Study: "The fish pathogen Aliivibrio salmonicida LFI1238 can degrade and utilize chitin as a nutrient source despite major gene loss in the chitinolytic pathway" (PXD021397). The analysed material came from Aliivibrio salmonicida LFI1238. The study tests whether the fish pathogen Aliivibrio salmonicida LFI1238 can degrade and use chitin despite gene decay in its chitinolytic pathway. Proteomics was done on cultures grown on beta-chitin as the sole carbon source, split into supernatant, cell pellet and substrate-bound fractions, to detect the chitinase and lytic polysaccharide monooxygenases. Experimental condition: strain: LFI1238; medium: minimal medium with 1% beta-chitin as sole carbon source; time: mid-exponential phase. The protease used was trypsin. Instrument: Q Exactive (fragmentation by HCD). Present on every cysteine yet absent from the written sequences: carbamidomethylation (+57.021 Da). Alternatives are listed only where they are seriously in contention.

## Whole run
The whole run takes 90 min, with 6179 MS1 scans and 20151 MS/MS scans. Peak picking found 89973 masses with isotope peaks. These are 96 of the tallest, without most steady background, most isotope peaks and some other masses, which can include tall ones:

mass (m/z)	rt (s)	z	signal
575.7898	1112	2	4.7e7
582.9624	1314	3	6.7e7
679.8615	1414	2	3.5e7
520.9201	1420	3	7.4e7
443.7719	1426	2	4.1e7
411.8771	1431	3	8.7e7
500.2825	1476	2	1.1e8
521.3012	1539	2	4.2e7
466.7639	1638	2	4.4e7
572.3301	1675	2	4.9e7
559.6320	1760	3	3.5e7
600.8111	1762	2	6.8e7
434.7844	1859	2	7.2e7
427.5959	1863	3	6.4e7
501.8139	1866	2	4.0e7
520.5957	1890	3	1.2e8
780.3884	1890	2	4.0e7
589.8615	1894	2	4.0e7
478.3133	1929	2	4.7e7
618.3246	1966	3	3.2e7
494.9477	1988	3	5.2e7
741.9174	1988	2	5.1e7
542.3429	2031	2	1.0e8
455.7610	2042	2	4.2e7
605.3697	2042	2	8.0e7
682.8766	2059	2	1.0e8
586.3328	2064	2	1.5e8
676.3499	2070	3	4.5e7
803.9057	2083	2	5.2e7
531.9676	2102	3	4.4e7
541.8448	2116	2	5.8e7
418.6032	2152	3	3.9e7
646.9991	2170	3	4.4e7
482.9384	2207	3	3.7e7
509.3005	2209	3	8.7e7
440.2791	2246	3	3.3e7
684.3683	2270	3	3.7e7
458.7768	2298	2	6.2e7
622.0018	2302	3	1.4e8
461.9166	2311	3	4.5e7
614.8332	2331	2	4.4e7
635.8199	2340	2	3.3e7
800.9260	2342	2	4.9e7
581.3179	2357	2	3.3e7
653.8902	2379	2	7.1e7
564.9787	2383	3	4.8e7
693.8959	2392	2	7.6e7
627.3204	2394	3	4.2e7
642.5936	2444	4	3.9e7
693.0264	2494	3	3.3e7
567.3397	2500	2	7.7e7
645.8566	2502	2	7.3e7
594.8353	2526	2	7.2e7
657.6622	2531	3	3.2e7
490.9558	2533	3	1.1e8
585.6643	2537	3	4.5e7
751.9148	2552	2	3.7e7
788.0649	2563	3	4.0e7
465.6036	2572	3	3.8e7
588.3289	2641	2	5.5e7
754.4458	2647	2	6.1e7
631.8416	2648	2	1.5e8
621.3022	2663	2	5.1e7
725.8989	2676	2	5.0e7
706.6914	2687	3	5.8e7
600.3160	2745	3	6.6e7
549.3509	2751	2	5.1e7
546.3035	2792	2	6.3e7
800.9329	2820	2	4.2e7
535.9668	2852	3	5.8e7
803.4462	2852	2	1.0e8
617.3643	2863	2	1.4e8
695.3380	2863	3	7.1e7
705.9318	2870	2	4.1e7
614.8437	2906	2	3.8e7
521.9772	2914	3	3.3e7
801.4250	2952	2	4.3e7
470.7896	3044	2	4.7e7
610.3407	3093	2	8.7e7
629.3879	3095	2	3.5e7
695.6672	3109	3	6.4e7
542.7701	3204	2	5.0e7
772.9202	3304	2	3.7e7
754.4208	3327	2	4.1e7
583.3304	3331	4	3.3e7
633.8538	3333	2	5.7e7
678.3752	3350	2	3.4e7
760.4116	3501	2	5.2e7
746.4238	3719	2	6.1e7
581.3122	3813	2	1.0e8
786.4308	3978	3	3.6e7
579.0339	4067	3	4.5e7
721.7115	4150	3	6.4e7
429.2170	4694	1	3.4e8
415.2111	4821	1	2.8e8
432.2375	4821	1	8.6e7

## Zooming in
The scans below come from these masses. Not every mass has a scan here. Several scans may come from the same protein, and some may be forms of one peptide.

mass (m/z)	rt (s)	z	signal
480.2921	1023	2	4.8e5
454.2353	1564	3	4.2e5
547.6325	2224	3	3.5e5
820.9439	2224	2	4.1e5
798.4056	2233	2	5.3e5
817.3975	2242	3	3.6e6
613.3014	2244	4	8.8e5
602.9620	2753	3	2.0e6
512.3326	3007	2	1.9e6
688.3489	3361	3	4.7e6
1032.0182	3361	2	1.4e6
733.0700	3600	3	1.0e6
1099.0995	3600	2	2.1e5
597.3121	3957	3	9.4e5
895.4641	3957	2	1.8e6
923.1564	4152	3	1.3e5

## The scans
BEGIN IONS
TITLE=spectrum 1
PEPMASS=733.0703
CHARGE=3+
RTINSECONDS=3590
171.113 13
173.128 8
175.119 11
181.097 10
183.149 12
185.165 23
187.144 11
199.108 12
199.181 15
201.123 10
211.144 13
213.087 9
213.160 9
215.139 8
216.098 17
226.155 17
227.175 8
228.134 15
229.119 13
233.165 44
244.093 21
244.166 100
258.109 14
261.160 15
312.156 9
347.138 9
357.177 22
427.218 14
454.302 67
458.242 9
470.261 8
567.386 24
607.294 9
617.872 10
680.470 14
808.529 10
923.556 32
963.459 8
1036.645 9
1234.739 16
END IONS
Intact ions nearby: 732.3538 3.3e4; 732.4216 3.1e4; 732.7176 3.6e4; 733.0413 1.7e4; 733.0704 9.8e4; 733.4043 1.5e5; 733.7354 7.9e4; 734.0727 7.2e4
First choice: FINTMVQEPTIDQLLPLPK (firm, 99%)
Protein: ATP synthase gamma chain (atpG, B6EHG5)
Marked peaks:
y(2) 244.166
y(4) 454.302
y(5) 567.386
y(6) 680.470
y(7) 808.529
y(8) 923.556
y(9) 1036.645
y(11) 1234.739
y(11)++ 617.872
b(2) 261.160
b(5) 607.294
b(8) 963.459
y(2)-H2O 226.155
b(4)-H2O 458.242
a(2) 233.165
internal PT-CO 171.113
internal PT-H2O 181.097
internal LP-CO 183.149
internal TI-CO 187.144
internal PT 199.108
internal LL-CO 199.181
internal ID-CO 201.123
internal LP 211.144
internal TI 215.139
internal NT 216.098
internal LL 227.175
internal IN 228.134
internal ID 229.119
internal DQ 244.093
internal QE 258.109
internal NTM 347.138
internal VQE 357.177
internal PTID 427.218
internal IDQL 470.261

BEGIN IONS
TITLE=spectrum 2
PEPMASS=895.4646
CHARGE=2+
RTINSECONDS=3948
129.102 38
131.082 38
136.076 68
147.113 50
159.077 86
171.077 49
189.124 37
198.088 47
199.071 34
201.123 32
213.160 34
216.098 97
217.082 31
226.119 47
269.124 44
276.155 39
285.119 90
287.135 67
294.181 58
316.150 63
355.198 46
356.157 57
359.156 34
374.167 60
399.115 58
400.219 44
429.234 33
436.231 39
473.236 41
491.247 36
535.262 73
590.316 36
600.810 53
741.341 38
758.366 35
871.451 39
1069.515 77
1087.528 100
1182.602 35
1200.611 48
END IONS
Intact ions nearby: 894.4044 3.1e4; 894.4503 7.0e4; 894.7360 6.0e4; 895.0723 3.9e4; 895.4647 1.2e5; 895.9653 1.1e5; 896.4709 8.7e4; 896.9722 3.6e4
First choice: QSAITQELSEIVSGASAV (firm, 99%)
Protein: ATP synthase gamma chain (atpG, B6EHG5)
Marked peaks:
y(2) 189.124
y(3) 276.155
y(6) 491.247
y(7) 590.316
b(2) 216.098
b(3) 287.135
b(4) 400.219
b(7) 758.366
b(8) 871.451
b(10) 1087.528
b(11) 1200.611
y(6)-H2O 473.236
b(2)-H2O 198.088
b(2)-NH3 199.071
b(3)-H2O 269.124
b(7)-NH3 741.341
b(10)-H2O 1069.515
b(11)-H2O 1182.602
internal SA-CO 131.082
internal SA 159.077
internal LS 201.123
internal IV 213.160
internal SE 217.082
internal TQE 359.156
internal SEIV 429.234

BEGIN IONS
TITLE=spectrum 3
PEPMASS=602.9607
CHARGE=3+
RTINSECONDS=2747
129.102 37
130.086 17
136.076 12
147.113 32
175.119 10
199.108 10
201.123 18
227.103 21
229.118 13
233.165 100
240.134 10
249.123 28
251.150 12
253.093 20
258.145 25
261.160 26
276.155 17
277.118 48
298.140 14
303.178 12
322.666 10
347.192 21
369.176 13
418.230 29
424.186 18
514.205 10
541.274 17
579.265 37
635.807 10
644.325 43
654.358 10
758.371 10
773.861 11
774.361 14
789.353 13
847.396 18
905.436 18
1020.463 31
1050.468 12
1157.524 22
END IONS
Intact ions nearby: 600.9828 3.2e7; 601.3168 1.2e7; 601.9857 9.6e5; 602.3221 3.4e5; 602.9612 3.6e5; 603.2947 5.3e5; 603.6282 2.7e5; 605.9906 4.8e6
First choice: IFEFLHDFNPEAAEK (firm, 99%)
Protein: Plasmid stabilization system protein (VSAL_p840_53, B6ET24)
Marked peaks:
y(1) 147.113
y(2) 276.155
y(3) 347.192
y(4) 418.230
y(6) 644.325
y(6)++ 322.666
y(7) 758.371
y(8) 905.436
y(9) 1020.463
y(10) 1157.524
y(10)++ 579.265
y(11)++ 635.807
y(13)++ 773.861
y(14)++ 847.396
b(2) 261.160
y(1)-H2O 129.102
y(1)-NH3 130.086
y(2)-H2O 258.145
a(2) 233.165
internal PE-CO 199.108
internal PE 227.103
internal FE-CO 249.123
internal LH 251.150
internal HD 253.093
internal FE 277.118
internal PEA 298.140
internal PEAA 369.176
internal FEF 424.186
internal HDFN 514.205
y(13)++ 13C 774.361

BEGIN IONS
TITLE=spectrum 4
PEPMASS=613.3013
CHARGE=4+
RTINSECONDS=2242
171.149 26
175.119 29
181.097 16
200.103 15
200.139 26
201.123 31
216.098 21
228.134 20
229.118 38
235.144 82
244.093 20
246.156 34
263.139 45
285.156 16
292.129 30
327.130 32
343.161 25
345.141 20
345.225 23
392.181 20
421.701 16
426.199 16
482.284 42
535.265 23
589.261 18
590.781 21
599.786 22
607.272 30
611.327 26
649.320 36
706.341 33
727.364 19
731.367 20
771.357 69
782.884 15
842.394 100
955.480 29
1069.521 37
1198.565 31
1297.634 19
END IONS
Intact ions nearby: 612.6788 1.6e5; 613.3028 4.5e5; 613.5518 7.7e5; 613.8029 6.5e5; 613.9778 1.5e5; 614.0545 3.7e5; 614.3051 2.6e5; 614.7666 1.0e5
First choice: YVESQVYQGVVENLACEHVAR (firm, 99%)
Protein: ATP synthase gamma chain (atpG, B6EHG5)
Marked peaks:
y(1) 175.119
y(2) 246.156
y(3) 345.225
y(4) 482.284
y(5) 611.327
y(6) 771.357
y(7) 842.394
y(7)++ 421.701
y(8) 955.480
y(9) 1069.521
y(9)++ 535.265
y(10) 1198.565
y(10)++ 599.786
y(11) 1297.634
y(11)++ 649.320
y(13)++ 727.364
b(2) 263.139
b(3) 392.181
b(5) 607.272
b(6) 706.341
y(10)-H2O++ 590.781
y(14)-NH3++ 782.884
b(5)-H2O 589.261
a(2) 235.144
internal QV-CO 200.139
internal VE-CO 201.123
internal SQ 216.098
internal QV 228.134
internal VE 229.118
internal EN 244.093
internal QGV 285.156
internal YQ 292.129
internal ESQ-H2O 327.130
internal VEN 343.161
internal ESQ 345.141

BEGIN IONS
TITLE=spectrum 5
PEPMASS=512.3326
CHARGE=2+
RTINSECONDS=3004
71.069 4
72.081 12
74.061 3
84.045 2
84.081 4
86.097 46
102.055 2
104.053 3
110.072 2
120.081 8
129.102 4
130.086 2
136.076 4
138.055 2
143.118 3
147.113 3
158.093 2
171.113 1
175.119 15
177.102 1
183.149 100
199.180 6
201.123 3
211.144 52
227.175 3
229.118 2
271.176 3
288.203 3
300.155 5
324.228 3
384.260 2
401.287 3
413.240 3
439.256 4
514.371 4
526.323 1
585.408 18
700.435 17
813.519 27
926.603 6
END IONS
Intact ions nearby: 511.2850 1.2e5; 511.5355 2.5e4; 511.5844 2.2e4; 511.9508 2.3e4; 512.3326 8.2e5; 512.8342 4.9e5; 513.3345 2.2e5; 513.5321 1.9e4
First choice: PLLDALLIR (firm, 99%)
Protein: ATP synthase gamma chain (atpG, B6EHG5)
Marked peaks:
y(1) 175.119
y(2) 288.203
y(3) 401.287
y(4) 514.371
y(5) 585.408
y(6) 700.435
y(7) 813.519
y(8) 926.603
b(2) 211.144
b(3) 324.228
b(4) 439.256
y(1)-NH3 158.093
y(2)-NH3 271.176
y(3)-NH3 384.260
a(2) 183.149
internal LL-CO 199.180
internal LD-CO 201.123
internal LL 227.175
internal LD 229.118
internal LDA 300.155
internal LLDA 413.240
L/I immonium 86.097

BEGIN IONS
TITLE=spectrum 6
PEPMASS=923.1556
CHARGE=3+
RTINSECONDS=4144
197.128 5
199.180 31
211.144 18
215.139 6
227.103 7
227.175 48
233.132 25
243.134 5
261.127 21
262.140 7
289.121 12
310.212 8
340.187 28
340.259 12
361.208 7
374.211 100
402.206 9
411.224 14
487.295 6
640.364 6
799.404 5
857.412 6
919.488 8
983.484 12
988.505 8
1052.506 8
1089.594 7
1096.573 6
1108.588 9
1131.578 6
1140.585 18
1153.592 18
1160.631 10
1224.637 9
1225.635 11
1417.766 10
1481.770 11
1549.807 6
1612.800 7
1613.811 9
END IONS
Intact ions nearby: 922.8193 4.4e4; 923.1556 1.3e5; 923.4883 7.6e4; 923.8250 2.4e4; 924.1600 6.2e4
First choice: ILIIPEISM[Oxidation]LISYNVSDSTIQVM[Oxidation]R (tentative, 50%); else EIGAVIGVSESRVSQIHSQSMQRLR (speculative, 15%)
The evidence is split between these peptides.
Protein: Plasmid stabilization system protein (VSAL_p840_53, B6ET24), if the peptide is right
Marked peaks for the leading candidate:
y(9) 1052.506
b(2) 227.175
b(3) 340.259
y(9)-CH4SO 988.505
a(2) 199.180
Apparently also in the isolation window: IIM[Oxidation]LPLEASGLMGSIAGIAEM[Oxidation]FKVDK (3+, m/z 922.82): y(2) 262.140, y(3) 361.208, b(3) 374.211, b(4) 487.295, y(8) 983.484, y(9) 1096.573, y(10) 1153.592, y(11) 1224.637, y(14) 1481.770, y(15) 1612.800

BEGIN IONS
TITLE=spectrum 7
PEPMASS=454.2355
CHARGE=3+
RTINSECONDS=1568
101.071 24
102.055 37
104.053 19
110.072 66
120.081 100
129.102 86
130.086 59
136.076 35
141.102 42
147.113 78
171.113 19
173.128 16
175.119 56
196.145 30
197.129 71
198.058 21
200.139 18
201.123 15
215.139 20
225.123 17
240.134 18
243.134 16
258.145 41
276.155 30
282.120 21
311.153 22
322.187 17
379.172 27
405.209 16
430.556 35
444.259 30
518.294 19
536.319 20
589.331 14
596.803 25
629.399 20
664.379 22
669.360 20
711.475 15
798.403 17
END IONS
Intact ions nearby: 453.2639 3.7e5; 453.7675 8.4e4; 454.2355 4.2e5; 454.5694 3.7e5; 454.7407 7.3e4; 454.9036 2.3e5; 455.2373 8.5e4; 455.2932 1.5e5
First choice: APSGHLEFFVEK (good, 90%)
Protein: Flagellar biosynthesis protein FlhG (Flagellar number regulator) (flhG, B6EJC1)
Marked peaks:
y(1) 147.113
y(2) 276.155
y(5) 669.360
y(6) 798.403
y(10)++ 596.803
y(11)+++ 430.556
y(1)-H2O 129.102
y(1)-NH3 130.086
y(2)-H2O 258.145
a(2) 141.102
internal SGH 282.120
internal PSGH 379.172
E immonium 102.055
H immonium 110.072
F immonium 120.081

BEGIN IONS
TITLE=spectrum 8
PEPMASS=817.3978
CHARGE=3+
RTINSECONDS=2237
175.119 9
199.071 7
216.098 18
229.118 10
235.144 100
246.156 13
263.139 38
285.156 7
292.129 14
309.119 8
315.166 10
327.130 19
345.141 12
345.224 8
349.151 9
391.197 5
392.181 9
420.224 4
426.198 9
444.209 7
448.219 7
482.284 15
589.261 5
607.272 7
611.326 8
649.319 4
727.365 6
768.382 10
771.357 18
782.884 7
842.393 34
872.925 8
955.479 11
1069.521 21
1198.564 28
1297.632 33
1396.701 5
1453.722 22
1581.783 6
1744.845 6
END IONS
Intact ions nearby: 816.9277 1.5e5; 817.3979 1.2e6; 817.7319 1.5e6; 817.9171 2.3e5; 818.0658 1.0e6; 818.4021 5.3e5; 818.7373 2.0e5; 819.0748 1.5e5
The same neutral mass as scan 4, in a different charge state and at about the same time. Recurring here: scan 4's y(6), y(7), y(8), y(9), y(10), y(11), y(11)++ and y(13)++.
First choice: YVESQVYQGVVENLACEHVAR (firm, 99%)
Protein: ATP synthase gamma chain (atpG, B6EHG5)
Marked peaks:
y(1) 175.119
y(2) 246.156
y(3) 345.224
y(4) 482.284
y(5) 611.326
y(6) 771.357
y(7) 842.393
y(8) 955.479
y(9) 1069.521
y(10) 1198.564
y(11) 1297.632
y(11)++ 649.319
y(12) 1396.701
y(13) 1453.722
y(13)++ 727.365
y(14) 1581.783
y(15) 1744.845
y(15)++ 872.925
b(2) 263.139
b(3) 392.181
b(5) 607.272
y(14)-NH3++ 782.884
b(5)-H2O 589.261
a(2) 235.144
internal SQ 216.098
internal VE 229.118
internal QGV 285.156
internal YQ 292.129
internal SQV 315.166
internal ESQ-H2O 327.130
internal ESQ 345.141
internal YQG 349.151
internal QVY 391.197
internal VESQ 444.209
internal VYQG 448.219

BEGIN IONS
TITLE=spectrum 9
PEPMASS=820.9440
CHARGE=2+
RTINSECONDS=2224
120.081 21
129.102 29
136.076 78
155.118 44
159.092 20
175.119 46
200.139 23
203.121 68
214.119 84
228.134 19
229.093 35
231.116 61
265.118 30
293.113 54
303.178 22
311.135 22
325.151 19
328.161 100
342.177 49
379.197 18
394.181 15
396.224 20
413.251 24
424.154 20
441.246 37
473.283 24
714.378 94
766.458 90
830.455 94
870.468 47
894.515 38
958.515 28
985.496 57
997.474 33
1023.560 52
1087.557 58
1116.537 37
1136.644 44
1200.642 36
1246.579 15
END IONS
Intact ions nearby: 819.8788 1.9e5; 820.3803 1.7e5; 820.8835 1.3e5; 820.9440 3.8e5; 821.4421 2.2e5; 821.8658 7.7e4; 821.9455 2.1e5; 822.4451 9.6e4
First choice: VNNLLEQPLM[Oxidation]GIQR (firm, 99%)
Protein: Plasmid stabilization system protein (VSAL_p840_53, B6ET24)
Marked peaks:
y(1) 175.119
y(2) 303.178
y(4) 473.283
y(7) 830.455
y(8) 958.515
y(9) 1087.557
y(10) 1200.642
b(2) 214.119
b(3) 328.161
b(4) 441.246
y(7)-CH4SO 766.458
y(8)-CH4SO 894.515
y(9)-CH4SO 1023.560
y(10)-CH4SO 1136.644
b(3)-NH3 311.135
a(4) 413.251
internal NNL 342.177

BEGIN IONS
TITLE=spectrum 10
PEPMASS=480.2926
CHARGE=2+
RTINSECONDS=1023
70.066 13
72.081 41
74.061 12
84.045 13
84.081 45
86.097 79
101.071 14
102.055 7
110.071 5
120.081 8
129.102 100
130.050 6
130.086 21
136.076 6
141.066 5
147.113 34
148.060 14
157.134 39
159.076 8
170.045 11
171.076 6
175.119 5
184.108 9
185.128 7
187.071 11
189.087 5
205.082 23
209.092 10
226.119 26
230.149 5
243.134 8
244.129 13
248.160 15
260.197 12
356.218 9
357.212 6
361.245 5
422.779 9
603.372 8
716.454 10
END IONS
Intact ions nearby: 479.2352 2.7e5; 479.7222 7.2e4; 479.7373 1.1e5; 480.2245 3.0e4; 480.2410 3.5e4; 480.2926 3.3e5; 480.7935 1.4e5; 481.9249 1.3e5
First choice: DKIEIITK (good, 90%)
Marked peaks:
y(1) 147.113
y(2) 248.160
y(3) 361.245
y(5) 603.372
y(6) 716.454
y(7)++ 422.779
b(2) 244.129
b(3) 357.212
y(1)-H2O 129.102
y(1)-NH3 130.086
y(2)-H2O 230.149
b(2)-H2O 226.119
internal IEI 356.218
T immonium 74.061
E-H2O immonium 84.045
K-NH3 immonium 84.081
L/I immonium 86.097
E immonium 102.055

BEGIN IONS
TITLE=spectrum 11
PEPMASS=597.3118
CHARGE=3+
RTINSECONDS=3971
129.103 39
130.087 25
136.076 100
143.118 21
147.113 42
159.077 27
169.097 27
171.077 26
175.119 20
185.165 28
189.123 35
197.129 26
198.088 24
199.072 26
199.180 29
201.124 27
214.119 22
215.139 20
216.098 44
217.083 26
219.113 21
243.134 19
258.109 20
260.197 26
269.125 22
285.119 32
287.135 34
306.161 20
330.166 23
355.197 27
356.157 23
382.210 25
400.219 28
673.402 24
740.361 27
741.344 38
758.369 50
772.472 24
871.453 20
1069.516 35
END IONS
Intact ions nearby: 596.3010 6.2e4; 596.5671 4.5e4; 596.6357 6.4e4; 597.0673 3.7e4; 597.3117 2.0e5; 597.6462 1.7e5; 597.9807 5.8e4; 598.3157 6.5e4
The same neutral mass as scan 2, in a different charge state and at about the same time. Shared peaks include scan 2's b(2), b(3), b(4), b(7), b(8) and y(2).
First choice: QSAITQELSEIVSGASAV (good, 90%)
Protein: ATP synthase gamma chain (atpG, B6EHG5)
Marked peaks:
y(2) 189.123
b(2) 216.098
b(3) 287.135
b(4) 400.219
b(7) 758.369
b(8) 871.453
b(2)-H2O 198.088
b(2)-NH3 199.072
b(3)-H2O 269.125
b(4)-H2O 382.210
b(7)-H2O 740.361
b(7)-NH3 741.344
b(10)-H2O 1069.516
internal ELS 330.166

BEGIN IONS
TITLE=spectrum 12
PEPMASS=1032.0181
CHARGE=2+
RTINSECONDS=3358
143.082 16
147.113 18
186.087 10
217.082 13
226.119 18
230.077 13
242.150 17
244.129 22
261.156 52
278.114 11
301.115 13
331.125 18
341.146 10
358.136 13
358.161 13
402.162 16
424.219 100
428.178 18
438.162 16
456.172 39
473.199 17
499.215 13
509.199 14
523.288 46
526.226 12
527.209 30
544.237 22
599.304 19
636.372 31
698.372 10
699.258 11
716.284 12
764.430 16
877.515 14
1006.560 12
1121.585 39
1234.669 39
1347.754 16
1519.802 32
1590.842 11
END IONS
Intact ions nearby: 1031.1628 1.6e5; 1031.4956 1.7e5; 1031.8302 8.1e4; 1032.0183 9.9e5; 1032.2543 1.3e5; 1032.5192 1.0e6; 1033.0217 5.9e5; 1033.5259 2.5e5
First choice: AATDNAGDIIDELQLVYNK (firm, 99%)
Protein: ATP synthase gamma chain (atpG, B6EHG5)
Marked peaks:
y(1) 147.113
y(2) 261.156
y(3) 424.219
y(4) 523.288
y(5) 636.372
y(6) 764.430
y(7) 877.515
y(8) 1006.560
y(9) 1121.585
y(10) 1234.669
y(11) 1347.754
y(13) 1519.802
y(14) 1590.842
b(2) 143.082
b(3) 244.129
b(5) 473.199
b(6) 544.237
b(8) 716.284
b(3)-H2O 226.119
b(4)-H2O 341.146
b(5)-NH3 456.172
b(6)-H2O 526.226
b(6)-NH3 527.209
b(8)-NH3 699.258
internal NA 186.087
internal TD 217.082
internal DN 230.077
internal LQ 242.150
internal YN 278.114
internal DNA 301.115
internal TDN 331.125
internal DNAG 358.136
internal IDE 358.161
internal ATDN 402.162

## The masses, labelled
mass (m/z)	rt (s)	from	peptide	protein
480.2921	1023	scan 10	DKIEIITK	-
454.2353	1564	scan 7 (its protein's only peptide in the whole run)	APSGHLEFFVEK	flhG (rests on one peptide)
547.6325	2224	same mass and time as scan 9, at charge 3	VNNLLEQPLM[Oxidation]GIQR	Plasmid stabilization system protein (B6ET24)
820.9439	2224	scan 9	VNNLLEQPLM[Oxidation]GIQR	Plasmid stabilization system protein (B6ET24)
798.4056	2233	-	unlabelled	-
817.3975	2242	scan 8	YVESQVYQGVVENLACEHVAR	atpG
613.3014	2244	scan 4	YVESQVYQGVVENLACEHVAR	atpG
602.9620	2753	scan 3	IFEFLHDFNPEAAEK	Plasmid stabilization system protein (B6ET24)
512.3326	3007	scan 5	PLLDALLIR	atpG
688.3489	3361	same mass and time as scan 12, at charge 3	AATDNAGDIIDELQLVYNK	atpG
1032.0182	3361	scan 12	AATDNAGDIIDELQLVYNK	atpG
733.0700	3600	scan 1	FINTMVQEPTIDQLLPLPK	atpG
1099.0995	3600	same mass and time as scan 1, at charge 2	FINTMVQEPTIDQLLPLPK	atpG
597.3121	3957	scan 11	QSAITQELSEIVSGASAV	atpG
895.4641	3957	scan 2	QSAITQELSEIVSGASAV	atpG
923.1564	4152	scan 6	ILIIPEISM[Oxidation]LISYNVSDSTIQVM[Oxidation]R (uncertain)	Plasmid stabilization system protein (B6ET24), if the peptide is right

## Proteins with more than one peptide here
- Scans 1, 2, 4, 5, 8, 11 and 12: 5 peptides of ATP synthase gamma chain (atpG, B6EHG5). These scans cover residues 175-193, 215-244, 250-268 and 271-288 of its 288 residues.
- Scans 3 and 9: 2 peptides of Plasmid stabilization system protein (VSAL_p840_53, B6ET24). These scans cover residues 15-29 and 38-51 of its 92 residues. Scan 6 may belong here too.